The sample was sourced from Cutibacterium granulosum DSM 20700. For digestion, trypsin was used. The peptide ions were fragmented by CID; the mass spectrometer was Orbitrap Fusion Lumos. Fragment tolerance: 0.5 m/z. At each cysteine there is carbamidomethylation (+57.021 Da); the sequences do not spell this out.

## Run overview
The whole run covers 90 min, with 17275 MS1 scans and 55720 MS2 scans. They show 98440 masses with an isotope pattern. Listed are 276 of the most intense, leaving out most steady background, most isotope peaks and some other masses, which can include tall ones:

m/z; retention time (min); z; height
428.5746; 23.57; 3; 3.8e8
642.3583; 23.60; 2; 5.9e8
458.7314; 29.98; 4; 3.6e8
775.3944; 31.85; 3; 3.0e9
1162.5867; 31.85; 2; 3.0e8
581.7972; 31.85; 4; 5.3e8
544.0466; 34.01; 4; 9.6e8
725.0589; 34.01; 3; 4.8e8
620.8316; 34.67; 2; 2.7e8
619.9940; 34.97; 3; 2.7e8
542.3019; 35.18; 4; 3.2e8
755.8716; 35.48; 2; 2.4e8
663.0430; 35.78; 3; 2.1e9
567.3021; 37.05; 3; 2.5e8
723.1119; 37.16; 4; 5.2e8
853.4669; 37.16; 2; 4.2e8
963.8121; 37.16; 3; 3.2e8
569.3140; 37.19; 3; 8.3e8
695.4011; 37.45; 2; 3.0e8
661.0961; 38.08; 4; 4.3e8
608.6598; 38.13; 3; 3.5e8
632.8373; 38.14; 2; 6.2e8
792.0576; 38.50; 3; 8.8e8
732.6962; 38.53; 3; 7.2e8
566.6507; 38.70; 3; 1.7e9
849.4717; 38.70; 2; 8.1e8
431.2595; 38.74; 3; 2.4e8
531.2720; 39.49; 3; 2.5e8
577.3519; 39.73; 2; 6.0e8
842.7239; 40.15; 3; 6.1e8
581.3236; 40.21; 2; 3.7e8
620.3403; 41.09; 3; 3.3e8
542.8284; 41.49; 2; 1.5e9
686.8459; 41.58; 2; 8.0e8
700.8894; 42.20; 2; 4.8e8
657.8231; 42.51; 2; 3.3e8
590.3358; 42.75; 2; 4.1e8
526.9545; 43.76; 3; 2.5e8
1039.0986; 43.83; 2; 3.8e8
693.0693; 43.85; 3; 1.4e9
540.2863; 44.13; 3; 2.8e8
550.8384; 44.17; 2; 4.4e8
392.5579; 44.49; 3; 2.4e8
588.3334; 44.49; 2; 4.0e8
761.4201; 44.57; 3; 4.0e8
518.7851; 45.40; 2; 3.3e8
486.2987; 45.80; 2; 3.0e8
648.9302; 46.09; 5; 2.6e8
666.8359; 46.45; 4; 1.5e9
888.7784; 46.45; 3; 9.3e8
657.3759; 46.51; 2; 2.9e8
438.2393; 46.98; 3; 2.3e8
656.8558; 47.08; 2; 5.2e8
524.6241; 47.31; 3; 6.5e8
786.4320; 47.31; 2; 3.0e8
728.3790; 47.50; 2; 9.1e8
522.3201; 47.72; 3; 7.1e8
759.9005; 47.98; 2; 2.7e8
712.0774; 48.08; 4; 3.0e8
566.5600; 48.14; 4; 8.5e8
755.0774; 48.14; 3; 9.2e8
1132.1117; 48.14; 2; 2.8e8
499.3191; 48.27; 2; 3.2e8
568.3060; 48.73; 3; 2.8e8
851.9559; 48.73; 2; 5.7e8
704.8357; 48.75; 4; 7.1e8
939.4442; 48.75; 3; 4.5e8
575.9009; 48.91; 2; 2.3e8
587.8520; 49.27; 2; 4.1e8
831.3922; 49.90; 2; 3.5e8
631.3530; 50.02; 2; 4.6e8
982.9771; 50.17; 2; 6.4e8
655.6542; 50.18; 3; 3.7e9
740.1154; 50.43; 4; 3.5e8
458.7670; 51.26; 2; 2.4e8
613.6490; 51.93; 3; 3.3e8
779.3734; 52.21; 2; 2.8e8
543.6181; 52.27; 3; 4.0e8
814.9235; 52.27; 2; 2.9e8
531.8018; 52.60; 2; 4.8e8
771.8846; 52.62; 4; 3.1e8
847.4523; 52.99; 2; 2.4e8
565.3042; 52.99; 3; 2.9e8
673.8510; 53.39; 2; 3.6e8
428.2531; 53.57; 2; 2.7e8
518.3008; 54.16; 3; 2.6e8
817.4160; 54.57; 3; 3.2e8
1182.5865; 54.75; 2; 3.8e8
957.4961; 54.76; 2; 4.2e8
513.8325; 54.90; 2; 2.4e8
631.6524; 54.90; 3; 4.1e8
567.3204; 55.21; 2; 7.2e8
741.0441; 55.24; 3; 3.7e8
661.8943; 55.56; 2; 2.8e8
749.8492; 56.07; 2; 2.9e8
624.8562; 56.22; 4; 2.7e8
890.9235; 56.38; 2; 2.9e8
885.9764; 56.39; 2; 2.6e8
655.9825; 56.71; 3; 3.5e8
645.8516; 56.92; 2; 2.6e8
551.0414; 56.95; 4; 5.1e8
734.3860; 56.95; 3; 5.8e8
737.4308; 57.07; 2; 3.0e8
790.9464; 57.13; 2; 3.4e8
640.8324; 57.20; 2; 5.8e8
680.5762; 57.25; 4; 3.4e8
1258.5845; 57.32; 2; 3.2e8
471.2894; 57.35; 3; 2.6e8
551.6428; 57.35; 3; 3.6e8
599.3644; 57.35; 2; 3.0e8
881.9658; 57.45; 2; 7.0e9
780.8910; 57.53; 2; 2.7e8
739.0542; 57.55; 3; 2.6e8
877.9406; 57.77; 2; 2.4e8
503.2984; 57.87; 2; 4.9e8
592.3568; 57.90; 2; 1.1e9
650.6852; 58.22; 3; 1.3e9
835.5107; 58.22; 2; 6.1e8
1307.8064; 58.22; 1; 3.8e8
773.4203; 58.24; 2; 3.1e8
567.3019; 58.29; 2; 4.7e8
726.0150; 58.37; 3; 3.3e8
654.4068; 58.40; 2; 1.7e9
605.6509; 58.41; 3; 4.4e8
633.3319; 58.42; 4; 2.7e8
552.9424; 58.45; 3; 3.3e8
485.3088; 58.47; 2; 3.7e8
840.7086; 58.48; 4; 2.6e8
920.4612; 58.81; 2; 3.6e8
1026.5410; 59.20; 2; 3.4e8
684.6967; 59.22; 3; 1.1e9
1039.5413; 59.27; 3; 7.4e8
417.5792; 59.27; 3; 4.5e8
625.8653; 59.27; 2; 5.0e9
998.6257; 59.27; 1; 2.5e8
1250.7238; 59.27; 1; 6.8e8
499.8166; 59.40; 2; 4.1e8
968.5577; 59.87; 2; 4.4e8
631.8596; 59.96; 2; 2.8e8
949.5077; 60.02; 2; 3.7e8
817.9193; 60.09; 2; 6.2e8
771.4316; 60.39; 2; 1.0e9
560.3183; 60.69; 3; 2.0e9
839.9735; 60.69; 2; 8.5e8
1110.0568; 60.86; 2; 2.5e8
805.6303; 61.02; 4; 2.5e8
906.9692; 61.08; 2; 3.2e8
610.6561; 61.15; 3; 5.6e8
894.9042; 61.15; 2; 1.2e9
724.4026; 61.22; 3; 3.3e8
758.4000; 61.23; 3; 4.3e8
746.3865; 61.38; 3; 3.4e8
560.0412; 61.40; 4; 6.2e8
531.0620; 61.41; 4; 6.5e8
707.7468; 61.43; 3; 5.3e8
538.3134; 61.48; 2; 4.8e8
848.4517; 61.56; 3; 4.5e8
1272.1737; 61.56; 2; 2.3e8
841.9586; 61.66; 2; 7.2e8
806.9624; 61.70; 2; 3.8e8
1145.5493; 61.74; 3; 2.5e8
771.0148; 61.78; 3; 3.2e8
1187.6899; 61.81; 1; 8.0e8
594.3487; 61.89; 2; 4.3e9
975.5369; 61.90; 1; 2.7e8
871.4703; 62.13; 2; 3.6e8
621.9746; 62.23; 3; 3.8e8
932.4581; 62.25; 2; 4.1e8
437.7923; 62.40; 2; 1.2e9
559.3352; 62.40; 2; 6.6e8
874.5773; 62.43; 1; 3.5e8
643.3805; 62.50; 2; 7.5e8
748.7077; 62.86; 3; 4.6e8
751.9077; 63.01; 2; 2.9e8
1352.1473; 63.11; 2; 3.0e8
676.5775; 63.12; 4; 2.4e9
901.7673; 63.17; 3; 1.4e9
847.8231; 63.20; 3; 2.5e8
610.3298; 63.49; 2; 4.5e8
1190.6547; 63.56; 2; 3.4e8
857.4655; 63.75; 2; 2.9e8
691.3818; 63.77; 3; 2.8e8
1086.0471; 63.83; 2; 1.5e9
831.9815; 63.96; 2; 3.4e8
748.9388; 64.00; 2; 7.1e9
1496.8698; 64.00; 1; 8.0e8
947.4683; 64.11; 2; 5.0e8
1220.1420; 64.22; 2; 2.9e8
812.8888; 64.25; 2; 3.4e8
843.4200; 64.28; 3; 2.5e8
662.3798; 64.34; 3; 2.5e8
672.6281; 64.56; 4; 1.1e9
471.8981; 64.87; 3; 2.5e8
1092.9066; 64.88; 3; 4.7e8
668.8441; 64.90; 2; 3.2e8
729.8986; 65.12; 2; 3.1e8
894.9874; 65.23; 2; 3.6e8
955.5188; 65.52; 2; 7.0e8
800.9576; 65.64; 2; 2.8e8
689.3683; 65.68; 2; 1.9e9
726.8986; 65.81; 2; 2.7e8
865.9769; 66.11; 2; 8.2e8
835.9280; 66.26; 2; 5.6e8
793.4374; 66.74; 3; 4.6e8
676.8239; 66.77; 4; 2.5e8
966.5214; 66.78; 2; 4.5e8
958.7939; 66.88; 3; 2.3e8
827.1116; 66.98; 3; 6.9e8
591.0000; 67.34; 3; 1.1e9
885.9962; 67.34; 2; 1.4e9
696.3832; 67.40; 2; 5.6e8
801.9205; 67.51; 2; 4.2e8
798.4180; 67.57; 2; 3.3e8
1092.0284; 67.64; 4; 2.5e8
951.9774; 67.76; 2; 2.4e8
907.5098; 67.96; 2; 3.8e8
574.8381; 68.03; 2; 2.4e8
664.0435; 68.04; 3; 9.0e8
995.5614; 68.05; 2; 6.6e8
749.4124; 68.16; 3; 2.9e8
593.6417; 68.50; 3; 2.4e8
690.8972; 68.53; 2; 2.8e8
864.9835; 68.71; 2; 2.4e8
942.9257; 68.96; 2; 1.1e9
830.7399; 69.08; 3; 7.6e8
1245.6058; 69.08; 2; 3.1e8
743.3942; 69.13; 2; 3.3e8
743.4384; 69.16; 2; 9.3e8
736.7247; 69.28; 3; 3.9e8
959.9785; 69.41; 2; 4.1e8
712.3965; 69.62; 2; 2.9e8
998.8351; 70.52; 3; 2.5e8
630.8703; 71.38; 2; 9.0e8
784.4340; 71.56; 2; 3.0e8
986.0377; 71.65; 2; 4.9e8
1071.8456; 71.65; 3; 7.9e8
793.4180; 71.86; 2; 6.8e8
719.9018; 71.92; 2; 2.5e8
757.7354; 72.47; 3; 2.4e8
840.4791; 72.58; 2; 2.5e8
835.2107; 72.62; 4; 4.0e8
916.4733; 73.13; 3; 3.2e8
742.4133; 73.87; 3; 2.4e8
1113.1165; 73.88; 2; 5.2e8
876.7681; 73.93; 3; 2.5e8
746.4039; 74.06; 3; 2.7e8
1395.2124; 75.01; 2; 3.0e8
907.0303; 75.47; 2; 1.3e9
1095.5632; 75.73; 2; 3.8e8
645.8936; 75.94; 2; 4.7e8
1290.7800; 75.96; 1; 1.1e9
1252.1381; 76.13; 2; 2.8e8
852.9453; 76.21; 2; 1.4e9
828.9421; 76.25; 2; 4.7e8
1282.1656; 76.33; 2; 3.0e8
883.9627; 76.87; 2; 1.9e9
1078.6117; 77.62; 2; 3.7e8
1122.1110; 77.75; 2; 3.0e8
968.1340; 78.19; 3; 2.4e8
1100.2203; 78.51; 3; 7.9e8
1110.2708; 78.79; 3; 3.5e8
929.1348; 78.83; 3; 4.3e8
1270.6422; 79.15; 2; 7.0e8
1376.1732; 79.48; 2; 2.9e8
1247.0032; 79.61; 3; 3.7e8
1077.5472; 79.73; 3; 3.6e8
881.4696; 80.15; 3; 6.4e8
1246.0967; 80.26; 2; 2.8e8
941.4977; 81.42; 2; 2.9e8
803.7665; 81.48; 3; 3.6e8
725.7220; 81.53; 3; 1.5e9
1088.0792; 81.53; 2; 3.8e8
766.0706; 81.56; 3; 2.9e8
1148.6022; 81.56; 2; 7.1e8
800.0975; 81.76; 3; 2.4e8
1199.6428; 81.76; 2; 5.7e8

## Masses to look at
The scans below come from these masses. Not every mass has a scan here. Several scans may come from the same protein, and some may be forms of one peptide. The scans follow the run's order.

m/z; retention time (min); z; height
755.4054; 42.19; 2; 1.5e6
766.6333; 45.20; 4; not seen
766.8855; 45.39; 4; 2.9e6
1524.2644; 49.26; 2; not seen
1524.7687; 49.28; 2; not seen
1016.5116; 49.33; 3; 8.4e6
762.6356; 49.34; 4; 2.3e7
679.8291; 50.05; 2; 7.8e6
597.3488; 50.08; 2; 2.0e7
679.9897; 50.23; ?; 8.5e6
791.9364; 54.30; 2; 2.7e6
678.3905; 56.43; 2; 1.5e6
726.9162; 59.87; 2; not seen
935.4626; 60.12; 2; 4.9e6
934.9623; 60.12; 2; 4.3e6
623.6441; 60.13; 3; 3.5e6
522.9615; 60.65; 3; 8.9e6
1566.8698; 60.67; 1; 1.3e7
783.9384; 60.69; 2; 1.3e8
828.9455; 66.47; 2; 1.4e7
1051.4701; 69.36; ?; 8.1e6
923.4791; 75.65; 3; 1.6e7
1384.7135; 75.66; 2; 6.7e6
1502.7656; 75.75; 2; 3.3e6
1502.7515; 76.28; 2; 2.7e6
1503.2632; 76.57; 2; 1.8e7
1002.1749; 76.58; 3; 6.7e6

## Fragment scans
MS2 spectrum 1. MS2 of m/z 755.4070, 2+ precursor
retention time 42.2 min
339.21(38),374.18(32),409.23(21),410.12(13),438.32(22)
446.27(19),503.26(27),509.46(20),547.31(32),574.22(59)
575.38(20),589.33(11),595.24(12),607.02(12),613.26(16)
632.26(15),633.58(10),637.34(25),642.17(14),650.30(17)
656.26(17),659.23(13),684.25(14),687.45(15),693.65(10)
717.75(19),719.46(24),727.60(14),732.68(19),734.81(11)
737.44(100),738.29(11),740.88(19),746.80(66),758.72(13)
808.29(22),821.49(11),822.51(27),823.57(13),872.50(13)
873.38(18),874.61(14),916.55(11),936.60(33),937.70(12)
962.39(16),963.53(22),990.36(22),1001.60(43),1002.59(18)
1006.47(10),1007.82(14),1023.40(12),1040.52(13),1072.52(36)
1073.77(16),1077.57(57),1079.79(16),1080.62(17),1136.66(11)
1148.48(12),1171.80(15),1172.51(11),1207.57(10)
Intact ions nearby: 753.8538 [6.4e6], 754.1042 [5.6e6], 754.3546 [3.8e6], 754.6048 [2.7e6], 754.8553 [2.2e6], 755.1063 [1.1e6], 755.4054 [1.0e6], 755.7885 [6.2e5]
Suggested sequence: PIQVAQDAIAEAQR
Reliability: very high
From: Signal recognition particle protein (ffh, A0A9X5LV24)
Fragment ions:
ion	m/z
b3+	339.21
y3+	374.18
b4+	438.32
y4+	503.26
y5+	574.22
y5+ isotope	575.38
b6+	637.34
y12++	650.30
y6+	687.45
precursor-H2O++	746.80
y8+	873.38
b9+	936.60
b9+ isotope	937.70
y9+	1001.60
y9+ isotope	1002.59
y10+	1072.52
b11+	1136.66
b12+	1207.57

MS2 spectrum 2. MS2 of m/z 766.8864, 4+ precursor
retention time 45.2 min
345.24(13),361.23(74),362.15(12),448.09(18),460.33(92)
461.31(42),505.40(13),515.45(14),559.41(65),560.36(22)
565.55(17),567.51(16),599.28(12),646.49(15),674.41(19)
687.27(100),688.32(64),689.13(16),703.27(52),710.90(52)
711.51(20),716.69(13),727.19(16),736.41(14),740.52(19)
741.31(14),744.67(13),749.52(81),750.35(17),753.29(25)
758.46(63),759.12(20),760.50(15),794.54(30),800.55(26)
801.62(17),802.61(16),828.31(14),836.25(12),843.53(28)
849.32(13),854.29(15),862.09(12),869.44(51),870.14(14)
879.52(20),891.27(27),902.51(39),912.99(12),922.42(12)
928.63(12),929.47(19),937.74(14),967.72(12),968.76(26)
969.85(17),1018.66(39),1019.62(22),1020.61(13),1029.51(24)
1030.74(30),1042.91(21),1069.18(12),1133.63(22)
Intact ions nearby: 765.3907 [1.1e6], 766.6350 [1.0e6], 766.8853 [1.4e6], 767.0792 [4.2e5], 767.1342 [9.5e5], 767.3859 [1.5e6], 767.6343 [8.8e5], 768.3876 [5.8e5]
Suggested sequence: AEGHSPM[Oxidation]LAACDLQRPNAVTQLQVVGER via the M+1 peak
Reliability: low
Other contenders: AEGHSPM[Oxidation]LAACDLQRPN[Deamidated]AVTQLQVVGER - very low; AEGHSPM[Oxidation]LAACDLQ[Deamidated]RPNAVTQLQVVGER - very low
From: Signal recognition particle protein (ffh, A0A9X5LV24)
Fragment ions (first sequence):
ion	m/z
y3+	361.23
y3+ isotope	362.15
y4+	460.33
y9++	515.45
y5+	559.41
y5+ isotope	560.36
y6+	687.27
b14-H2O++	740.52
b14++	749.52
y7+	800.55
y7+ isotope	801.62
y8+	928.63
b18++	968.76
y9+	1029.51

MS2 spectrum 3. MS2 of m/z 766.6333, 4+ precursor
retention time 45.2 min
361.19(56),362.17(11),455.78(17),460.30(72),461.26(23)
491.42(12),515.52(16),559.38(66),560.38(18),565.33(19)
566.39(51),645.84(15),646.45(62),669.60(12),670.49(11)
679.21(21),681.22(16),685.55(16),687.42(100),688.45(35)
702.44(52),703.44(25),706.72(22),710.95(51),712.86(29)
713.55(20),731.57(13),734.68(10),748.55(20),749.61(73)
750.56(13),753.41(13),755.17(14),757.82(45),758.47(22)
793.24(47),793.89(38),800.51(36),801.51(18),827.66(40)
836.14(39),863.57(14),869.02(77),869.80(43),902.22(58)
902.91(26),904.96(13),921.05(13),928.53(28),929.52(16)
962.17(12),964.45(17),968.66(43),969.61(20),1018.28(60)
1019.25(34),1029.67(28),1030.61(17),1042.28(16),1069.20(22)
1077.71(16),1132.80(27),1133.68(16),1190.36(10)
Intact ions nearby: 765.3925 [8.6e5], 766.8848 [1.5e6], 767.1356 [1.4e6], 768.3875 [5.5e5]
Suggested sequence: AEGHSPM[Oxidation]LAACDLQRPNAVTQLQVVGER
Reliability: very high
From: Signal recognition particle protein (ffh, A0A9X5LV24)
Fragment ions:
ion	m/z
y3+	361.19
y3+ isotope	362.17
b9++	455.78
y4+	460.30
y4+ isotope	461.26
b10++	491.42
y9++	515.52
y5+	559.38
y5+ isotope	560.38
b13++	685.55
y6+	687.42
y6+ isotope	688.45
b14++	749.61
b22+++	793.24
y7+	800.51
y7+ isotope	801.51
b15++	827.66
b23+++	836.14
b24+++	869.02
b25+++	902.22
y8+	928.53
y8+ isotope	929.52
y17++	962.17
b18++	968.66
b19++	1018.28
y9+	1029.67
y9+ isotope	1030.61
y18++	1042.28
y19++	1077.71
b21++	1132.80

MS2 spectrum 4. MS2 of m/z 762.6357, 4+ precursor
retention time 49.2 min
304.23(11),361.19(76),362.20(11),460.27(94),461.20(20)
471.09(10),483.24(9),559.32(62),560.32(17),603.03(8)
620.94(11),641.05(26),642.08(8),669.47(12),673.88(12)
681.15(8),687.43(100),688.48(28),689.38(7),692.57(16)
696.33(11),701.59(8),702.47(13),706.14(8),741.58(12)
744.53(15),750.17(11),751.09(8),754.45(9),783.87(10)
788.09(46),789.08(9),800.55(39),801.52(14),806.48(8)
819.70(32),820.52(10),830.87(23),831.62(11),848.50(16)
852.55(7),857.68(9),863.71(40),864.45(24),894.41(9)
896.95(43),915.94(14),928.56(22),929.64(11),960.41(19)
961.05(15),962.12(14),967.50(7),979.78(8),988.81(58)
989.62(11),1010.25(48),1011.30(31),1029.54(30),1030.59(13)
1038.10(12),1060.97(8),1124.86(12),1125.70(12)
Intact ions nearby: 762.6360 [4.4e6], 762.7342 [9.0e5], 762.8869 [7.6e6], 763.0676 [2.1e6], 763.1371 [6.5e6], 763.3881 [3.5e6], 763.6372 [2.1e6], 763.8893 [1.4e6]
Relative to scan 3, this peptide measures about 15.99 Da lighter. Recurring here: that scan's y3+, y4+, y5+, y6+, y7+, y8+ and y9+. Moved by the same mass, divided by the ion's charge: that scan's b10++ to 483.24, b14++ to 741.58, b15++ to 819.70, b18++ to 960.41, b19++ to 1010.25.
Suggested sequence: AEGHSPMLAACDLQRPNAVTQLQVVGER
Reliability: very high
From: Signal recognition particle protein (ffh, A0A9X5LV24)
Fragment ions:
ion	m/z
y2+	304.23
y3+	361.19
y3+ isotope	362.20
y4+	460.27
y4+ isotope	461.20
b10++	483.24
y5+	559.32
y5+ isotope	560.32
b12++	620.94
y6+	687.43
y6+ isotope	688.48
y13++	706.14
b14++	741.58
y14++	783.87
b22+++	788.09
y7+	800.55
y7+ isotope	801.52
b15++	819.70
b24+++	863.71
b9+	894.41
y8+	928.56
y8+ isotope	929.64
b18++	960.41
b19++	1010.25
y9+	1029.54
y9+ isotope	1030.59
b21++	1124.86

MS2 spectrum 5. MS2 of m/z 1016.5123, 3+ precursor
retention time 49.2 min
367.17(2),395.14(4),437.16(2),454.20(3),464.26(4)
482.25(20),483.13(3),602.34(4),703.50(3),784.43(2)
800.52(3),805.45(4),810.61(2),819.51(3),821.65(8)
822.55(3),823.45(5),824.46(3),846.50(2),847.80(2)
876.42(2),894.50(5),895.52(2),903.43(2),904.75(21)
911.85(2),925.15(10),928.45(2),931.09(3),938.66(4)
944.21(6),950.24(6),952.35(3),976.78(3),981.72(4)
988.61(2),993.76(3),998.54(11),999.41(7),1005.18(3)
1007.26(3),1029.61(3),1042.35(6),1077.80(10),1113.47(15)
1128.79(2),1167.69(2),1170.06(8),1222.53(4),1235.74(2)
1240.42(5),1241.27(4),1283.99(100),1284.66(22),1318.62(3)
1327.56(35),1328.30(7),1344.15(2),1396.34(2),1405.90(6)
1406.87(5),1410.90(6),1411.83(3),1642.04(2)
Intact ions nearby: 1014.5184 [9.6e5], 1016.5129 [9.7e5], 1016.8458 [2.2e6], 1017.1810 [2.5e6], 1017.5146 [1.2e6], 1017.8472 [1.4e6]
The same neutral mass as scan 4, in a different charge state and at about the same time. The peaks in common include that scan's b9+, b15++, y7+, y8+ and y9+.
Suggested sequence: AEGHSPMLAACDLQRPNAVTQLQVVGER
Reliability: very high
From: Signal recognition particle protein (ffh, A0A9X5LV24)
Fragment ions:
ion	m/z
b4+	395.14
b5-H2O+	464.26
b5+	482.25
b5+ isotope	483.13
y7+	800.52
b8-H2O+	805.45
b15++	819.51
b8+	823.45
b8+ isotope	824.46
b9-H2O+	876.42
b9+	894.50
b9+ isotope	895.52
y16++	904.75
b17++	925.15
y8+	928.45
y9+	1029.61
y18++	1042.35
y19++	1077.80
y20++	1113.47
y10+	1128.79
b12-H2O+	1222.53
b12+	1240.42
b12+ isotope	1241.27
y23++	1283.99
y24++	1327.56
b25++	1344.15
y13+	1410.90
y13+ isotope	1411.83

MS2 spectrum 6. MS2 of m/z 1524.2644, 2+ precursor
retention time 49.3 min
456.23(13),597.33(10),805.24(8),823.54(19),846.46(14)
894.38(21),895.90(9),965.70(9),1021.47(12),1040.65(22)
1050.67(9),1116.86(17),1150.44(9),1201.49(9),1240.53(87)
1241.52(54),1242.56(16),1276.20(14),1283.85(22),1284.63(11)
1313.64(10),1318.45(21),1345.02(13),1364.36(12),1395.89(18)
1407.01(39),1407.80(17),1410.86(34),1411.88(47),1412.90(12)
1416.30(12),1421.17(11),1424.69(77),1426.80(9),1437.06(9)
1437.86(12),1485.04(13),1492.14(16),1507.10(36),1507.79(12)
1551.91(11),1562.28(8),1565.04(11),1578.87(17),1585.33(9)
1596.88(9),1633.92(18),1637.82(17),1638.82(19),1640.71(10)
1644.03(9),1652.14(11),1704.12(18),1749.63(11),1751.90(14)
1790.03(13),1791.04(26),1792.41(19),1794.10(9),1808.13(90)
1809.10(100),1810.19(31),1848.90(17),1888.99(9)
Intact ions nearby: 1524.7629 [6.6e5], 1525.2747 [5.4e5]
The same neutral mass as scan 5, in a different charge state and at about the same time. The peaks in common include scan 5's b8+, b9+, b12+, y13+ and y23++.
Suggested sequence: AEGHSPMLAACDLQRPNAVTQLQVVGER
Reliability: high
From: Signal recognition particle protein (ffh, A0A9X5LV24)
Fragment ions:
ion	m/z
b8+	823.54
b9+	894.38
b12+	1240.53
b12+ isotope	1241.52
y23++	1283.85
y12+	1313.64
y25++	1395.89
y13+	1410.86
y26++	1424.69
b15+	1637.82
b15+ isotope	1638.82
y16-H2O+	1790.03
y16-NH3+	1791.04
y16+	1808.13
y16+ isotope	1809.10
b17+	1848.90

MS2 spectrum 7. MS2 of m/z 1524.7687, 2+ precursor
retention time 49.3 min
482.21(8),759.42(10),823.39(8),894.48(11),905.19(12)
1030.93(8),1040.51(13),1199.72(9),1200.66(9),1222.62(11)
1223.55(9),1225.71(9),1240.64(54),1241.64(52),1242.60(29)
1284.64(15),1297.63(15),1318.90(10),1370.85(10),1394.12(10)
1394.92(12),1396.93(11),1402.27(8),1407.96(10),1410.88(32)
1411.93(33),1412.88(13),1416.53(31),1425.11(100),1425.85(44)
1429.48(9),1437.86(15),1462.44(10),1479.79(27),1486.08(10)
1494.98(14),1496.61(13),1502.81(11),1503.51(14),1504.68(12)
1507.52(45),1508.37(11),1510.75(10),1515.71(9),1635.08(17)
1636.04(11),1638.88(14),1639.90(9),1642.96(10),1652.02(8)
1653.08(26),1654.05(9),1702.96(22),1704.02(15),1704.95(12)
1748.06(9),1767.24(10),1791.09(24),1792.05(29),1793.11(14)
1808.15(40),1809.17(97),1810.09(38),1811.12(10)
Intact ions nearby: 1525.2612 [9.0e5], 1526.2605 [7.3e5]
Suggested sequence: AEGHSPMLAACDLQRPNAVTQLQ[Deamidated]VVGER
Reliability: very low
Other contenders: AEGHSPMLAACDLQRPNAVTQ[Deamidated]LQVVGER - very low; AEGHSPMLAACDLQRPN[Deamidated]AVTQLQVVGER - very low; AEGHSPMLAACDLQ[Deamidated]RPNAVTQLQVVGER - very low
From: Signal recognition particle protein (ffh, A0A9X5LV24), if the peptide is right
Fragment ions (first sequence):
ion	m/z
b5+	482.21
b8+	823.39
b9+	894.48
y16++	905.19
y9+	1030.93
b12-H2O+	1222.62
b12-H2O+ isotope	1223.55
b12+	1240.64
b12+ isotope	1241.64
y13-NH3+	1394.92
y13+	1411.93
y13+ isotope	1412.88
y26++	1425.11
precursor-H2O++	1515.71
y16-H2O+	1791.09
y16-NH3+	1792.05
y16-NH3+ isotope	1793.11
y16+	1809.17
y16+ isotope	1810.09

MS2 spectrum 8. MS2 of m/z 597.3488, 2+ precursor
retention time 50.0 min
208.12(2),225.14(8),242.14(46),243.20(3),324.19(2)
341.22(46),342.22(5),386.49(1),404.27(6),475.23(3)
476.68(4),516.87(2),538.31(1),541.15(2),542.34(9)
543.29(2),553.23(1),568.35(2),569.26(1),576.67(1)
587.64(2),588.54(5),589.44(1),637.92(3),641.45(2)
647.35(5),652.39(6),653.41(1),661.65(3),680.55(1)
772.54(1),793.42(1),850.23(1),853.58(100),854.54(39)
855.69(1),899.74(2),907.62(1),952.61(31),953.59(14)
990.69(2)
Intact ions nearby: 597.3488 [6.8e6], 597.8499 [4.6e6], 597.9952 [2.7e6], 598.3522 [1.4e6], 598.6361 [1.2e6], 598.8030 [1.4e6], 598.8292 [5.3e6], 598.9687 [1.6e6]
Suggested sequence: IQVPDVPGALGK
Reliability: very high
From: Amino acid-binding protein (L860_04060, A0A9X5LUG1)
Fragment ions:
ion	m/z
b2-NH3+	225.14
b2+	242.14
b3+	341.22
y10++	476.68
y6+	542.34
y6+ isotope	543.29
precursor-H2O++	588.54
y7+	641.45
b6+	652.39
b6+ isotope	653.41
y9+	853.58
y9+ isotope	854.54
y10+	952.61
y10+ isotope	953.59
b10+	990.69

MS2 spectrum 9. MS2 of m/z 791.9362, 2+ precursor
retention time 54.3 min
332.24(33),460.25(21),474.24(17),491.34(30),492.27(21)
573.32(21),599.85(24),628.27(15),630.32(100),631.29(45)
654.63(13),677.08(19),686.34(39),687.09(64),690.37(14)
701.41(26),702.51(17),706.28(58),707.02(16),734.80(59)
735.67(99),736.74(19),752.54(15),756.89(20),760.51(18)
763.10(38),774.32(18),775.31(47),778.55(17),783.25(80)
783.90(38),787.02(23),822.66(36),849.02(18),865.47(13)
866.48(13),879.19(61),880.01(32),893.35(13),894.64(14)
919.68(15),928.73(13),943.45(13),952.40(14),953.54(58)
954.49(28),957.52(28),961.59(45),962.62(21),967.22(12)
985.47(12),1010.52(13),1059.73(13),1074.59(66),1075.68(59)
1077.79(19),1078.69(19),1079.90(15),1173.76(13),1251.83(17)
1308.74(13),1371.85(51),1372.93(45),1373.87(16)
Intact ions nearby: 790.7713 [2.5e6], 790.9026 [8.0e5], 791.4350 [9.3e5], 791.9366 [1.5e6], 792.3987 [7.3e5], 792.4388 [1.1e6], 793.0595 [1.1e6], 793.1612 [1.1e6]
Suggested sequence: NPPTVIM[Oxidation]LAGLQGAGK
Reliability: very high
From: Signal recognition particle protein (ffh, A0A9X5LV24)
Fragment ions:
ion	m/z
y4+	332.24
y5+	460.25
b5-H2O+	491.34
y6+	573.32
y7+	630.32
y7+ isotope	631.29
y14++	686.34
y8+	701.41
y15++	734.80
b7-NH3+	752.54
precursor-H2O++	783.25
precursor-NH3++	783.90
b8-NH3+	865.47
b9+	953.54
b9+ isotope	954.49
y10+	961.59
y10+ isotope	962.62
b10+	1010.52
y11+	1074.59
y12+	1173.76
b12+	1251.83
b13+	1308.74
y14+	1371.85
y14+ isotope	1372.93

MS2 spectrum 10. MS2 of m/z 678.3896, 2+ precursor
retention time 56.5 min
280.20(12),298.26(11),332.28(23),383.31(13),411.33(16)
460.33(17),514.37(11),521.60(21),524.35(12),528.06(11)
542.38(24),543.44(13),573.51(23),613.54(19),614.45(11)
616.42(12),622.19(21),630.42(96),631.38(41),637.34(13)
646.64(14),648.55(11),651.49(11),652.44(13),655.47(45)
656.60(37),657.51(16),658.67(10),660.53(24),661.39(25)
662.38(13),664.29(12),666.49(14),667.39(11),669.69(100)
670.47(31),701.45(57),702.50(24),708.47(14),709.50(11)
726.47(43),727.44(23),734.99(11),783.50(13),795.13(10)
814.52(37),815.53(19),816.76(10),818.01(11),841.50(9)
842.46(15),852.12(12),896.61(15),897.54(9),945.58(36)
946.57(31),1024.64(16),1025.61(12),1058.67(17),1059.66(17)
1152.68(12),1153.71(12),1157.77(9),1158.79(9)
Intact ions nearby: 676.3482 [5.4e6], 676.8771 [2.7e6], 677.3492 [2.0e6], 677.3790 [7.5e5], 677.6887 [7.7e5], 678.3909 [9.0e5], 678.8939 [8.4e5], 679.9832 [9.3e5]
Compared with scan 9, the neutral mass is about 227.09 Da lighter. Recurring here: that scan's y4+, y5+, y6+, y7+ and y8+. Shifted by that mass: that scan's b9+ to 726.47 (b7+ here), b10+ to 783.50 (b8+ here), b12+ to 1024.64 (b10+ here).
Suggested sequence: PTVIMLAGLQGAGK
Reliability: very high
From: Signal recognition particle protein (ffh, A0A9X5LV24)
Fragment ions:
ion	m/z
b3-H2O+	280.20
b3+	298.26
y4+	332.28
a4+	383.31
b4+	411.33
y5+	460.33
a5+	514.37
b5-H2O+	524.35
b5+	542.38
y6+	573.51
y7+	630.42
y7+ isotope	631.38
b6-H2O+	637.34
b6+	655.47
precursor-H2O++	669.69
y8+	701.45
y8+ isotope	702.50
b7-H2O+	708.47
b7+	726.47
b7+ isotope	727.44
b8+	783.50
y9+	814.52
y9+ isotope	815.53
b9+	896.61
b9+ isotope	897.54
y10+	945.58
b10+	1024.64
b10+ isotope	1025.61
y11+	1058.67
b12+	1152.68
y12+	1157.77

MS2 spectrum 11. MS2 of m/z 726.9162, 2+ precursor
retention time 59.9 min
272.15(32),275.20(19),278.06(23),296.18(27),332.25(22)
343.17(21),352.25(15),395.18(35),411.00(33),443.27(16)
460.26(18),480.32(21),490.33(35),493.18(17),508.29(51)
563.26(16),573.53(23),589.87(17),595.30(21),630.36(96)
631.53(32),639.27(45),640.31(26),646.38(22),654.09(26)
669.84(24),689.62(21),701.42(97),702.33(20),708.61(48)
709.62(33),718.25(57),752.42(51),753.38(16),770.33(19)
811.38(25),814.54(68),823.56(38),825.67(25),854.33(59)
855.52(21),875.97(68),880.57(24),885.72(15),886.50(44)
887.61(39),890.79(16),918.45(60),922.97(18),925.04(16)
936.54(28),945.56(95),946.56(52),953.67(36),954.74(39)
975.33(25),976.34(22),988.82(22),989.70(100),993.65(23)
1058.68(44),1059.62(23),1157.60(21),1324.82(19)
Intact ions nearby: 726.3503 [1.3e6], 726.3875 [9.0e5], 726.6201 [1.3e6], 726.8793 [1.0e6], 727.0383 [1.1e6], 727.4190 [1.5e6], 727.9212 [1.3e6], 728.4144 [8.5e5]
Against scan 10, this peptide measures about 97.05 Da heavier. Recurring here: that scan's y4+, y5+, y7+, y8+, y9+, y10+, y11+ and y12+. Shifted by that mass: that scan's b3+ to 395.18 (b4+ here), b4+ to 508.29 (b5+ here), b5+ to 639.27 (b6+ here), b6+ to 752.42 (b7+ here), b7+ to 823.56 (b8+ here).
Suggested sequence: PPTVIMLAGLQGAGK
Reliability: very high
From: Signal recognition particle protein (ffh, A0A9X5LV24)
Fragment ions:
ion	m/z
y3+	275.20
b3+	296.18
y4+	332.25
b4+	395.18
y5-NH3+	443.27
y5+	460.26
a5+	480.32
b5-H2O+	490.33
b5+	508.29
y7+	630.36
y7+ isotope	631.53
b6+	639.27
y8+	701.42
y8+ isotope	702.33
precursor-H2O++	718.25
b7+	752.42
b7+ isotope	753.38
y9+	814.54
b8+	823.56
b9+	880.57
y10+	945.56
y10+ isotope	946.56
b10+	993.65
y11+	1058.68
y11+ isotope	1059.62
y12+	1157.60

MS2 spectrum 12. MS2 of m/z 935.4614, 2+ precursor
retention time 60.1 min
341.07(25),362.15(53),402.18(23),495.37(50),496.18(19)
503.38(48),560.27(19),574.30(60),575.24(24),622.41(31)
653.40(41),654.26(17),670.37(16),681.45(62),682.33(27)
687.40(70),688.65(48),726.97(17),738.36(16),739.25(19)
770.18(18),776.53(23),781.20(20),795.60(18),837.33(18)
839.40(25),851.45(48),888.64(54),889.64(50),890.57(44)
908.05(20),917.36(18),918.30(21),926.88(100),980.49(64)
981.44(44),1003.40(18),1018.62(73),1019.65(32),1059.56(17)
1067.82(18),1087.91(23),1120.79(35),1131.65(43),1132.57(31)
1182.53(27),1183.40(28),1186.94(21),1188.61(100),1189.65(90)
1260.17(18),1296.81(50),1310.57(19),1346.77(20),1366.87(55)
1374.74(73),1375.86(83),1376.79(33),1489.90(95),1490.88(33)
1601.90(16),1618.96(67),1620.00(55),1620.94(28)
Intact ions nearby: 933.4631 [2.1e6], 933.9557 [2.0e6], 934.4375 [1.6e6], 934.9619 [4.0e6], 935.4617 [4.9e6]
Suggested sequence: HLEDWGLESDIATLNR via the M+1 peak
Reliability: very high
From: Amino acid-binding protein (L860_04060, A0A9X5LUG1)
Fragment ions:
ion	m/z
b3-H2O+	362.15
y3+	402.18
b4+	495.37
b4+ isotope	496.18
y4+	503.38
y5+	574.30
y5+ isotope	575.24
y6-NH3+	670.37
b5+	681.45
b5+ isotope	682.33
y6+	687.40
b6+	738.36
b7+	851.45
precursor-NH3++	926.88
b8+	980.49
b8+ isotope	981.44
y9+	1018.62
y9+ isotope	1019.65
y10+	1131.65
y10+ isotope	1132.57
b10+	1182.53
y11+	1188.61
y11+ isotope	1189.65
b12+	1366.87
y12+	1374.74
y13+	1489.90
y13+ isotope	1490.88
y14-NH3+	1601.90
y14+	1618.96
y14+ isotope	1620.00

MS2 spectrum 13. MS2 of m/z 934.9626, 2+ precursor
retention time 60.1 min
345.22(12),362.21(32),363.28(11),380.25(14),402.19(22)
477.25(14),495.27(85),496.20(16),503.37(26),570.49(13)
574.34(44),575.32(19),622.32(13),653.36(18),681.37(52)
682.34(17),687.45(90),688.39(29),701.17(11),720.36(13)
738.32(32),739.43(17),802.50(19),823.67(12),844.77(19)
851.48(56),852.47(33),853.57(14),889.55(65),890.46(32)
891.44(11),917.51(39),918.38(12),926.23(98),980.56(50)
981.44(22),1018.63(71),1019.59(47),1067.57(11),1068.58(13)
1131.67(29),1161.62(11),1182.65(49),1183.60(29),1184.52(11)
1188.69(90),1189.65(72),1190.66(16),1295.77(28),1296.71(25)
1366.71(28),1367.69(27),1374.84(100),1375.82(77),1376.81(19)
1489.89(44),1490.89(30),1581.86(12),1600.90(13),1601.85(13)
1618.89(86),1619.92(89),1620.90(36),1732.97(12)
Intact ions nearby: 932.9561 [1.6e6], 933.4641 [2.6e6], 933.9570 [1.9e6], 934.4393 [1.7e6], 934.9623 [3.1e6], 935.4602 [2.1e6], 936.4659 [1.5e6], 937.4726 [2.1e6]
Suggested sequence: HLEDWGLESDIATLNR
Reliability: very high
From: Amino acid-binding protein (L860_04060, A0A9X5LUG1)
Fragment ions:
ion	m/z
b3-H2O+	362.21
b3-H2O+ isotope	363.28
b3+	380.25
y3+	402.19
b4-H2O+	477.25
b4+	495.27
b4+ isotope	496.20
y4+	503.37
y5+	574.34
y5+ isotope	575.32
a5+	653.36
b5+	681.37
b5+ isotope	682.34
y6+	687.45
y6+ isotope	688.39
b6-H2O+	720.36
b6+	738.32
b6+ isotope	739.43
y7+	802.50
b7+	851.48
b7+ isotope	852.47
y8+	889.55
y8+ isotope	890.46
precursor-H2O++	926.23
b8+	980.56
b8+ isotope	981.44
y9+	1018.63
y9+ isotope	1019.59
b9+	1067.57
y10+	1131.67
b10+	1182.65
b10+ isotope	1183.60
y11+	1188.69
y11+ isotope	1189.65
b11+	1295.77
b11+ isotope	1296.71
b12+	1366.71
b12+ isotope	1367.69
y12+	1374.84
y12+ isotope	1375.82
y13+	1489.89
y13+ isotope	1490.89
y14-H2O+	1600.90
y14+	1618.89
y14+ isotope	1619.92

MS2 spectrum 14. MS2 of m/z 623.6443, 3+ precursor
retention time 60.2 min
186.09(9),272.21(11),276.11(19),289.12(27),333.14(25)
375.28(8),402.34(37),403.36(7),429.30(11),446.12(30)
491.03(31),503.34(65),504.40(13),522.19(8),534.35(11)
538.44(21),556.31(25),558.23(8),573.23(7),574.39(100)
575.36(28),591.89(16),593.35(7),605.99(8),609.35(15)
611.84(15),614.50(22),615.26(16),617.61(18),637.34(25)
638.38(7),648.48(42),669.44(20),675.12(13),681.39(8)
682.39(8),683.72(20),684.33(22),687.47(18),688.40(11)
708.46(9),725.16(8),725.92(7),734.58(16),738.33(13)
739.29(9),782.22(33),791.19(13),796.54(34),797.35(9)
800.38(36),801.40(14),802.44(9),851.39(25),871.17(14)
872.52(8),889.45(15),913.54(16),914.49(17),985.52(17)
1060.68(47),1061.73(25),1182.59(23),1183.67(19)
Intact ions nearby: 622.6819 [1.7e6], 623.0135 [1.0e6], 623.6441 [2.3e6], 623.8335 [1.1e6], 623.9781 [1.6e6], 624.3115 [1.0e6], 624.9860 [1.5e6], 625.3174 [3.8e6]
Same neutral mass as scan 13, in a different charge state and at about the same time. The peaks in common include scan 13's b7+, b10+, y3+, y4+, y5+, y6+, y7+ and y8+.
Suggested sequence: HLEDWGLESDIATLNR
Reliability: very high
From: Amino acid-binding protein (L860_04060, A0A9X5LUG1)
Fragment ions:
ion	m/z
y2-NH3+	272.21
y2+	289.12
y3+	402.34
y3+ isotope	403.36
b8++	491.03
y4+	503.34
y4+ isotope	504.40
b9++	534.35
y5+	574.39
y5+ isotope	575.36
b10++	591.89
b11++	648.48
y6-H2O+	669.44
b5+	681.39
b12++	683.72
y6+	687.47
b13++	734.58
b6+	738.33
b14-H2O++	782.22
b14++	791.19
y7+	802.44
b7+	851.39
y8-NH3+	872.52
y8+	889.45
b10+	1182.59
b10+ isotope	1183.67

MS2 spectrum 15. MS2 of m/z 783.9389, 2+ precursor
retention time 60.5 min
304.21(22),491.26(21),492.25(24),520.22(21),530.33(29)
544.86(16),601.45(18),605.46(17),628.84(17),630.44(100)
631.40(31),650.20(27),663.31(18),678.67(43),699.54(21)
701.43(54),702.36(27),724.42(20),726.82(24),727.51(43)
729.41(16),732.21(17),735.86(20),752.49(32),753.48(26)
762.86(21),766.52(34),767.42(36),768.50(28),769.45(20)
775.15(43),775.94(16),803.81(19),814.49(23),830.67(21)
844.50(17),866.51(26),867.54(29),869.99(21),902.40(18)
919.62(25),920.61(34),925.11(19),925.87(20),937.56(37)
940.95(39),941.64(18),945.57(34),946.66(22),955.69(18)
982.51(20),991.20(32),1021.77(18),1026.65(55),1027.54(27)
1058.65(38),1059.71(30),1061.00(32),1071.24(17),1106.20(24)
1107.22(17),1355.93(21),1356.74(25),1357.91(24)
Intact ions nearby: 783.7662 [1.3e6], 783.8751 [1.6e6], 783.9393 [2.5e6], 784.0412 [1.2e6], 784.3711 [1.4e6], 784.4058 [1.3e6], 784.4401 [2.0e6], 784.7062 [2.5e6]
Against scan 9, this peptide measures about 15.99 Da lighter. Shared peaks include that scan's y7+ and y8+. Shifted by that mass, divided by the ion's charge: scan 9's b9+ to 937.56, y10+ to 945.57, y11+ to 1058.65, y14+ to 1355.93, y14++ to 678.67.
Suggested sequence: NPPTVIMLAGLQGAGK
Reliability: very high
From: Signal recognition particle protein (ffh, A0A9X5LV24)
Fragment ions:
ion	m/z
b5-H2O+	491.26
b5-NH3+	492.25
b6-NH3+	605.46
y7+	630.44
y7+ isotope	631.40
y14++	678.67
y8+	701.43
y8+ isotope	702.36
b7+	753.48
precursor-H2O++	775.15
y9+	814.49
b8+	866.51
b9-H2O+	919.62
b9+	937.56
y10+	945.57
y10+ isotope	946.66
y11+	1058.65
y11+ isotope	1059.71
y14+	1355.93

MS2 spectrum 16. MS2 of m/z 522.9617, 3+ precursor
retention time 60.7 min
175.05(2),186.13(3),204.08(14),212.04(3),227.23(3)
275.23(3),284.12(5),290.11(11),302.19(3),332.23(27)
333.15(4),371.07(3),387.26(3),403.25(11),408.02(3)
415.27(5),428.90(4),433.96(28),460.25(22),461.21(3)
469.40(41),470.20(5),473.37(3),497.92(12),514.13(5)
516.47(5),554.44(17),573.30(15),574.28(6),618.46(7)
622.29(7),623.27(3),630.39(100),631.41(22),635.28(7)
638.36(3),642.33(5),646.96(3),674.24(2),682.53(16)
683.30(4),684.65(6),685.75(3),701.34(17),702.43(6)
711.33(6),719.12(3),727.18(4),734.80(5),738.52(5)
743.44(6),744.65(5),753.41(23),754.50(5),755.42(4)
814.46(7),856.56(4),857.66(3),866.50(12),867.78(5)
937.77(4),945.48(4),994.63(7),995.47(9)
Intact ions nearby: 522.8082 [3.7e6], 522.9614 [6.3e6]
The same neutral mass as scan 15, in a different charge state and at about the same time. Shared peaks include scan 15's b7+, b8+, y7+, y8+, y9+ and y10+.
Suggested sequence: NPPTVIMLAGLQGAGK
Reliability: very high
From: Signal recognition particle protein (ffh, A0A9X5LV24)
Fragment ions:
ion	m/z
y2-H2O+	186.13
y2+	204.08
b2+	212.04
y3+	275.23
y4+	332.23
b8++	433.96
y5+	460.25
y5+ isotope	461.21
b9++	469.40
y10++	473.37
b10++	497.92
b11++	554.44
y6+	573.30
y6+ isotope	574.28
b12++	618.46
b6+	622.29
b6+ isotope	623.27
y7+	630.39
y7+ isotope	631.41
b13++	646.96
b14++	682.53
y8+	701.34
y8+ isotope	702.43
b7+	753.41
b7+ isotope	754.50
y9+	814.46
b8+	866.50
y10+	945.48
b10+	994.63

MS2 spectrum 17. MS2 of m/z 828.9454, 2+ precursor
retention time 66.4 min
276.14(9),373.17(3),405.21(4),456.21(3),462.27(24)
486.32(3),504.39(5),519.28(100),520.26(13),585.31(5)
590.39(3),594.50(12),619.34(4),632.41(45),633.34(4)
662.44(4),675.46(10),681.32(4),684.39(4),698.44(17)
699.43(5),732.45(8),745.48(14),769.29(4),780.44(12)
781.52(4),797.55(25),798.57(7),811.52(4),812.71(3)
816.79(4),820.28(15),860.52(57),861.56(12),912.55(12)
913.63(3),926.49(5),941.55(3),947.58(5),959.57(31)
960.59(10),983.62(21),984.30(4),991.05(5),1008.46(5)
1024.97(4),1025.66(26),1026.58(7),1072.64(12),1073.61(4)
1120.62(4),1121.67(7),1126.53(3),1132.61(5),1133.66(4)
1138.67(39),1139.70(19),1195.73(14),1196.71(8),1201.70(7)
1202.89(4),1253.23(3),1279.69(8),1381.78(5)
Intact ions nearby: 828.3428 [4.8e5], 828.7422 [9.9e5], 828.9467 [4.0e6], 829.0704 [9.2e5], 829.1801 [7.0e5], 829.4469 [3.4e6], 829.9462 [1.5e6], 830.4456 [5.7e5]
Suggested sequence: IVNEELVDILGGETR
Reliability: very high
From: Signal recognition particle protein (ffh, A0A9X5LV24)
Fragment ions:
ion	m/z
y2+	276.14
y3+	405.21
b4+	456.21
y4+	462.27
y5+	519.28
y5+ isotope	520.26
b5+	585.31
y6+	632.41
y6+ isotope	633.34
b6-NH3+	681.32
b6+	698.44
b6+ isotope	699.43
y7+	745.48
b7-NH3+	780.44
b7-NH3+ isotope	781.52
b7+	797.55
b7+ isotope	798.57
precursor-H2O++	820.28
y8+	860.52
y8+ isotope	861.56
b8+	912.55
b8+ isotope	913.63
y9-H2O+	941.55
y9+	959.57
y9+ isotope	960.59
b9+	1025.66
b9+ isotope	1026.58
y10+	1072.64
y10+ isotope	1073.61
b10-H2O+	1120.62
b10-NH3+	1121.67
b10+	1138.67
b10+ isotope	1139.70
b11+	1195.73
b11+ isotope	1196.71
y11+	1201.70
y11+ isotope	1202.89
b13+	1381.78

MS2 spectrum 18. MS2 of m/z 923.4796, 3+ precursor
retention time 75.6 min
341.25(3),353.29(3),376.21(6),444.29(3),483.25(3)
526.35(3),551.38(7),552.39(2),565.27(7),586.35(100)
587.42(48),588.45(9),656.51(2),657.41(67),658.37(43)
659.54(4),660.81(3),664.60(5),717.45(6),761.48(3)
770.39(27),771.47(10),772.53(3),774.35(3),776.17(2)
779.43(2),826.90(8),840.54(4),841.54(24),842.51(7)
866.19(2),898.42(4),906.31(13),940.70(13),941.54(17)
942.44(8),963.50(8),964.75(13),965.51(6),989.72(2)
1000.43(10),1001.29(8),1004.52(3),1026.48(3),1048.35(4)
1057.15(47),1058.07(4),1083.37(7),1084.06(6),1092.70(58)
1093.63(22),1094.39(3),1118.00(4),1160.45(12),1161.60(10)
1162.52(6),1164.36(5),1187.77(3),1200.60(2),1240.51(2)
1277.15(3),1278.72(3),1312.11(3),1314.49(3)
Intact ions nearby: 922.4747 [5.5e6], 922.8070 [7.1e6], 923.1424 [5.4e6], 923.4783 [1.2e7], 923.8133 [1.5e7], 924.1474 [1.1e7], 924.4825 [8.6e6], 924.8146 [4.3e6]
Suggested sequence: RVELDETWMPGWGATVVALAPLSGGR
Reliability: high
From: Amino acid-binding protein (L860_04060, A0A9X5LUG1)
Fragment ions:
ion	m/z
y4+	376.21
y6+	586.35
y6+ isotope	587.42
y7+	657.41
y8+	770.39
y8+ isotope	771.47
b13++	779.43
y9+	841.54
y9+ isotope	842.51
b16-H2O++ or b16-NH3++	906.31
y10+	940.70
y19++	963.50
b17++	964.75
b18++	1000.43
b9+	1160.45
b9+ isotope	1161.60
b11+	1314.49

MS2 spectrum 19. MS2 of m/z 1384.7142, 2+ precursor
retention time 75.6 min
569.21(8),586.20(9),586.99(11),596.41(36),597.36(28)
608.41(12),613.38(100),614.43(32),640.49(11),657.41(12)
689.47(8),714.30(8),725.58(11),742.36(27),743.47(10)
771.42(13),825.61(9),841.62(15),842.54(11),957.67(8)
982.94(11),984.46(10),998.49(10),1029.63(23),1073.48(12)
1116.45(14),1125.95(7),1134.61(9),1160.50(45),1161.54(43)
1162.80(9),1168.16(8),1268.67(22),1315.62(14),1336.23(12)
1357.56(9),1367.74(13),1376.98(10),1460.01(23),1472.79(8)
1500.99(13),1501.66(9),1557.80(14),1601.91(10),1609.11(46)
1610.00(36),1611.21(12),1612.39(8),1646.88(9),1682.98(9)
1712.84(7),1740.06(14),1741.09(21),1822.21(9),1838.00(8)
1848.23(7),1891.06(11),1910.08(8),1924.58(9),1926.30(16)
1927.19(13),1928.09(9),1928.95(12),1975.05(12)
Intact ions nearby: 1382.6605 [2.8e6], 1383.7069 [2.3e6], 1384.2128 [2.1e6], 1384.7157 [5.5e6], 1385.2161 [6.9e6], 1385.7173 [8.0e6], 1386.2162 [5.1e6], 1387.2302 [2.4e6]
Same neutral mass as scan 18, in a different charge state and at about the same time. Recurring here: that scan's b9+, y6+, y7+ and y9+.
Suggested sequence: RVELDETWMPGWGATVVALAPLSGGR
Reliability: high
From: Amino acid-binding protein (L860_04060, A0A9X5LUG1)
Fragment ions:
ion	m/z
y6+	586.20
b5-NH3+	596.41
b5+	613.38
b5+ isotope	614.43
y7-NH3+	640.49
y7+	657.41
a6+	714.30
b6-NH3+	725.58
b6+	742.36
b6+ isotope	743.47
b7-H2O+	825.61
y9+	841.62
b8+	1029.63
b9+	1160.50
y14+	1268.67
a12+	1472.79
b12+	1500.99
b13+	1557.80
y17+	1609.11
y17+ isotope	1610.00
b15-NH3+	1712.84
y18+	1740.06
b17-H2O+	1910.08
y19+	1926.30
y19+ isotope	1927.19

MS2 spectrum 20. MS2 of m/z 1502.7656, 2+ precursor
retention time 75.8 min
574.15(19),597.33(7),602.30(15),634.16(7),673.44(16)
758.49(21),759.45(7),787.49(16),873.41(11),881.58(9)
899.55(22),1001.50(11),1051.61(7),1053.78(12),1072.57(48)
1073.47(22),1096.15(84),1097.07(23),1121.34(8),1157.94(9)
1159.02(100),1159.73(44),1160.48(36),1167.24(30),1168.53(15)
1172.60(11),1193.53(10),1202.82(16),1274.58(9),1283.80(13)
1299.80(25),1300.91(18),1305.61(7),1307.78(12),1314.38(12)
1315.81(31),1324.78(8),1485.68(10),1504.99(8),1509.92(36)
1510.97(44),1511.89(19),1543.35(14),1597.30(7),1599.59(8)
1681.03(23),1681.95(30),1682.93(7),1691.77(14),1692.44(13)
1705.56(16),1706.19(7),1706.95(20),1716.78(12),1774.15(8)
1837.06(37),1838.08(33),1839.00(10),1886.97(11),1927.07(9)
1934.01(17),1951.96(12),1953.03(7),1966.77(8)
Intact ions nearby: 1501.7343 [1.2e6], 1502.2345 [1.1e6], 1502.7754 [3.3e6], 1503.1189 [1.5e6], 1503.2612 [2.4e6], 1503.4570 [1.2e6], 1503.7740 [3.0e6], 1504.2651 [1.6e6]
Against scan 1, the neutral mass is about 1494.72 Da heavier. Shared peaks include scan 1's y8+, y9+ and y10+.
Suggested sequence: AGVQVFAPEPGN[Deamidated]GVGNPIQVAQDAIAEAQR
Reliability: high
From: Signal recognition particle protein (ffh, A0A9X5LV24)
Fragment ions:
ion	m/z
b6+	602.30
b7+	673.44
y7+	758.49
y7+ isotope	759.45
y8+	873.41
b9-H2O+	881.58
b9+	899.55
y9+	1001.50
y21++ or b11+	1053.78
y10+	1072.57
y10+ isotope	1073.47
b12+	1168.53
y12+	1299.80
y12+ isotope	1300.91
b14-NH3+	1307.78
b14+	1324.78
y14+	1509.92
y16+	1681.03
y16+ isotope	1681.95
y18+	1837.06
y18+ isotope	1838.08
y19-H2O+	1934.01
y19+	1951.96
y19+ isotope	1953.03

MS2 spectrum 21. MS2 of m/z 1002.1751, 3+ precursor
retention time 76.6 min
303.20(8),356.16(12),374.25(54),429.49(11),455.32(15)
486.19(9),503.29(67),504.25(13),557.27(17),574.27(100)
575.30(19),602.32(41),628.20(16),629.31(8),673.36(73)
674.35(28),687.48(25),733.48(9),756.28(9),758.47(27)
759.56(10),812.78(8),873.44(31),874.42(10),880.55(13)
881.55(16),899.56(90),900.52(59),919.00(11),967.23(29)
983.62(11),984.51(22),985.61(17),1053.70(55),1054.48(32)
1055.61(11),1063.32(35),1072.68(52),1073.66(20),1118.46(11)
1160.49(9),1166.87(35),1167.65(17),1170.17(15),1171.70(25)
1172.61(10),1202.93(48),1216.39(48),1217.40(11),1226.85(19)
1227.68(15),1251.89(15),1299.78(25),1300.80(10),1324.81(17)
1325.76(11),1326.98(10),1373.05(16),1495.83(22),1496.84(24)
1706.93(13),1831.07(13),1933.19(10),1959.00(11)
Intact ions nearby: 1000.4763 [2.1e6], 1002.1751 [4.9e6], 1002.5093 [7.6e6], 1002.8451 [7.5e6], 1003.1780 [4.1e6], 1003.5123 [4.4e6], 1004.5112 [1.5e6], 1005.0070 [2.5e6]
Same neutral mass as scan 20, in a different charge state. The peaks in common include scan 20's b6+, b7+, b9+, b14+, y7+, y8+, y10+ and y12+.
Suggested sequence: AGVQVFAPEPGN[Deamidated]GVGNPIQVAQDAIAEAQR
Reliability: moderate
Other contenders: AGVQVFAPEPGNGVGN[Deamidated]PIQVAQDAIAEAQR - very low
From: Signal recognition particle protein (ffh, A0A9X5LV24), if the peptide is right
Fragment ions (first sequence):
ion	m/z
y2+	303.20
b4+	356.16
y3+	374.25
b5+	455.32
y4+	503.29
y4+ isotope	504.25
y5-NH3+	557.27
y5+	574.27
y5+ isotope	575.30
b6+	602.32
b7+	673.36
b7+ isotope	674.35
y6+	687.48
y7+	758.47
y7+ isotope	759.56
y15++	812.78
y8+	873.44
y8+ isotope	874.42
b9-H2O+ or y17-H2O++	881.55
b9+	899.56
b9+ isotope	900.52
y18++	919.00
b20++	967.23
y9-H2O+	983.62
y9-NH3+	984.51
y9-NH3+ isotope	985.61
y21++ or b11+	1053.70
y10+	1072.68
y10+ isotope	1073.66
y22++	1118.46
y23++	1166.87
y11+	1171.70
y11+ isotope	1172.61
b25++	1216.39
b26++	1251.89
y12+	1299.78
y12+ isotope	1300.80
b14+	1324.81
b14+ isotope	1325.76
b16+	1495.83
b16+ isotope	1496.84
b20+	1933.19

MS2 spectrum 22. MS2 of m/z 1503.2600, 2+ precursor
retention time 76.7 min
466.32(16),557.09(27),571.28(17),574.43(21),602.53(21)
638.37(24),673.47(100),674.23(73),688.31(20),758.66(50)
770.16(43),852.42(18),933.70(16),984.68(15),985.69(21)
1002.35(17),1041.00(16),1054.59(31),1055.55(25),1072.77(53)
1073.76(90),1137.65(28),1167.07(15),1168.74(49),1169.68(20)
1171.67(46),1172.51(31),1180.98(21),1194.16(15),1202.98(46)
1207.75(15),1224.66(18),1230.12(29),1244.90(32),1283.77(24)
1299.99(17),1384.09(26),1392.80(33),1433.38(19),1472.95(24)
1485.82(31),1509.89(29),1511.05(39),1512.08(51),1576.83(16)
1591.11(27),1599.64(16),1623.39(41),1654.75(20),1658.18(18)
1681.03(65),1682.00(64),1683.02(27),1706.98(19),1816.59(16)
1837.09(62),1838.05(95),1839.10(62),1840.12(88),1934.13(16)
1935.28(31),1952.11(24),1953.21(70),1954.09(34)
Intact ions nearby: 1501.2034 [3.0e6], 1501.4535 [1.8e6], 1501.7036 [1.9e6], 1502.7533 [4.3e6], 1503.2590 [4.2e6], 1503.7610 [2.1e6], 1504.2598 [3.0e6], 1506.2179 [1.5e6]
Compared with scan 20, this peptide measures about 0.99 Da heavier. Recurring here: that scan's b6+, b7+, b12+, y7+, y10+, y12+ and y14+.
Suggested sequence: AGVQVFAPEPGN[Deamidated]GVGN[Deamidated]PIQVAQDAIAEAQR
Reliability: moderate
Other contenders: AGVQVFAPEPGN[Deamidated]GVGNPIQ[Deamidated]VAQDAIAEAQR - very low
From: Signal recognition particle protein (ffh, A0A9X5LV24), if the peptide is right
Fragment ions (first sequence):
ion	m/z
y5+	574.43
b6+	602.53
b7+	673.47
y7+	758.66
y9-NH3+	984.68
y10+	1072.77
y23++	1167.07
b12+	1168.74
b12+ isotope	1169.68
y11+	1171.67
y11+ isotope	1172.51
y24++	1202.98
b13-H2O+	1207.75
y12+	1299.99
y14+	1509.89
b17-NH3+	1576.83
y16+	1682.00
y16+ isotope	1683.02
b18+	1706.98
y18+	1838.05
y18+ isotope	1839.10
b20+	1934.13
y19+	1953.21
y19+ isotope	1954.09

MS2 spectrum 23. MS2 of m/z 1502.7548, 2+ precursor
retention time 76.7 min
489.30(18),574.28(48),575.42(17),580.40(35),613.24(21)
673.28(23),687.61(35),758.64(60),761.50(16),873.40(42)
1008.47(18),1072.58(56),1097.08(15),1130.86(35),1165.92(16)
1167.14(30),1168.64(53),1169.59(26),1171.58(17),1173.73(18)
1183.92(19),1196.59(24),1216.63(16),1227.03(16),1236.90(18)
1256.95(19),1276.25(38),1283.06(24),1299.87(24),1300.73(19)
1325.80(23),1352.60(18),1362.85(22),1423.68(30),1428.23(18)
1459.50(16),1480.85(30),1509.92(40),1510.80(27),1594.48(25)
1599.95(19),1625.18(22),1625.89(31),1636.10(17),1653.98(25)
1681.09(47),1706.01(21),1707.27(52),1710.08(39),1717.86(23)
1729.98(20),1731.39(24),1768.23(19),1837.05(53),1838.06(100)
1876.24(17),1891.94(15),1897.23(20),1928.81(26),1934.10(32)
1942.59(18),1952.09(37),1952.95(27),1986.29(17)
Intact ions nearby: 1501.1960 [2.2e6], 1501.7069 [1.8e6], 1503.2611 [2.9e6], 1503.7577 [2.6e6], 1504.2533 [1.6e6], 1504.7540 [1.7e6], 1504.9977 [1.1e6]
The same precursor as scan 20. Recurring here: scan 20's y7+, y8+, y10+, y12+, y14+, y16+, y18+ and y19+.
Suggested sequence: AGVQVFAPEPGN[Deamidated]GVGNPIQVAQDAIAEAQR
Reliability: moderate
From: Signal recognition particle protein (ffh, A0A9X5LV24), if the peptide is right
Fragment ions:
ion	m/z
y5+	574.28
y5+ isotope	575.42
b7+	673.28
y6+	687.61
y7+	758.64
y8+	873.40
y10+	1072.58
b12+	1168.64
b12+ isotope	1169.59
y11+	1171.58
y12+	1299.87
y12+ isotope	1300.73
y14+	1509.92
y14+ isotope	1510.80
y16+	1681.09
b18+	1706.01
y18+	1837.05
y19+	1952.09
y19+ isotope	1952.95

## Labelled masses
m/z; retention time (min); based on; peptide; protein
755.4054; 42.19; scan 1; PIQVAQDAIAEAQR; ffh
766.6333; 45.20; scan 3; AEGHSPM[Oxidation]LAACDLQRPNAVTQLQVVGER; ffh
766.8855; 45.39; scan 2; AEGHSPM[Oxidation]LAACDLQRPNAVTQLQVVGER via the M+1 peak (uncertain); ffh
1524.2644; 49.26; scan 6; AEGHSPMLAACDLQRPNAVTQLQVVGER; ffh
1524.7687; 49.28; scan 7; AEGHSPMLAACDLQRPNAVTQLQ[Deamidated]VVGER (only a guess); ffh, if the peptide is right
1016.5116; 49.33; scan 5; AEGHSPMLAACDLQRPNAVTQLQVVGER; ffh
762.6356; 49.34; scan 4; AEGHSPMLAACDLQRPNAVTQLQVVGER; ffh
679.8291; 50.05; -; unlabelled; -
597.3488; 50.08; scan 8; IQVPDVPGALGK; Amino acid-binding protein (A0A9X5LUG1)
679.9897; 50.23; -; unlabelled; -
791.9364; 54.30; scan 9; NPPTVIM[Oxidation]LAGLQGAGK; ffh
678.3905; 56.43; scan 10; PTVIMLAGLQGAGK; ffh
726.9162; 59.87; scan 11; PPTVIMLAGLQGAGK; ffh
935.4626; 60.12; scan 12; HLEDWGLESDIATLNR via the M+1 peak; Amino acid-binding protein (A0A9X5LUG1)
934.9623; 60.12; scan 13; HLEDWGLESDIATLNR; Amino acid-binding protein (A0A9X5LUG1)
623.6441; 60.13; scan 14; HLEDWGLESDIATLNR; Amino acid-binding protein (A0A9X5LUG1)
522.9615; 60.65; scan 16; NPPTVIMLAGLQGAGK; ffh
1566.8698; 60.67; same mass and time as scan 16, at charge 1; NPPTVIMLAGLQGAGK; ffh
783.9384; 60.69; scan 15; NPPTVIMLAGLQGAGK; ffh
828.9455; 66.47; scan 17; IVNEELVDILGGETR; ffh
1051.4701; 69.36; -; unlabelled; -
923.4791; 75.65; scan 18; RVELDETWMPGWGATVVALAPLSGGR; Amino acid-binding protein (A0A9X5LUG1)
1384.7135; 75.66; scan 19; RVELDETWMPGWGATVVALAPLSGGR; Amino acid-binding protein (A0A9X5LUG1)
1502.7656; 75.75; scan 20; AGVQVFAPEPGN[Deamidated]GVGNPIQVAQDAIAEAQR; ffh
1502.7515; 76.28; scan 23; AGVQVFAPEPGN[Deamidated]GVGNPIQVAQDAIAEAQR (uncertain); ffh, if the peptide is right
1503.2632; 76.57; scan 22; AGVQVFAPEPGN[Deamidated]GVGN[Deamidated]PIQVAQDAIAEAQR (uncertain); ffh, if the peptide is right
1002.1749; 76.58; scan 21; AGVQVFAPEPGN[Deamidated]GVGNPIQVAQDAIAEAQR (uncertain); ffh, if the peptide is right

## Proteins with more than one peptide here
- Scans 1, 2, 3, 4, 5, 6, 9, 10, 11, 15, 16, 17 and 20: 7 peptides of Signal recognition particle protein (ffh, A0A9X5LV24). These scans cover residues 77-91, 98-113 and 126-183 of its 528 residues. Scans 7, 21, 22 and 23 may belong here too.
- Scans 8, 12, 13, 14, 18 and 19: 3 peptides of Amino acid-binding protein (L860_04060, A0A9X5LUG1). These scans cover residues 4-15, 75-90 and 150-175 of its 203 residues.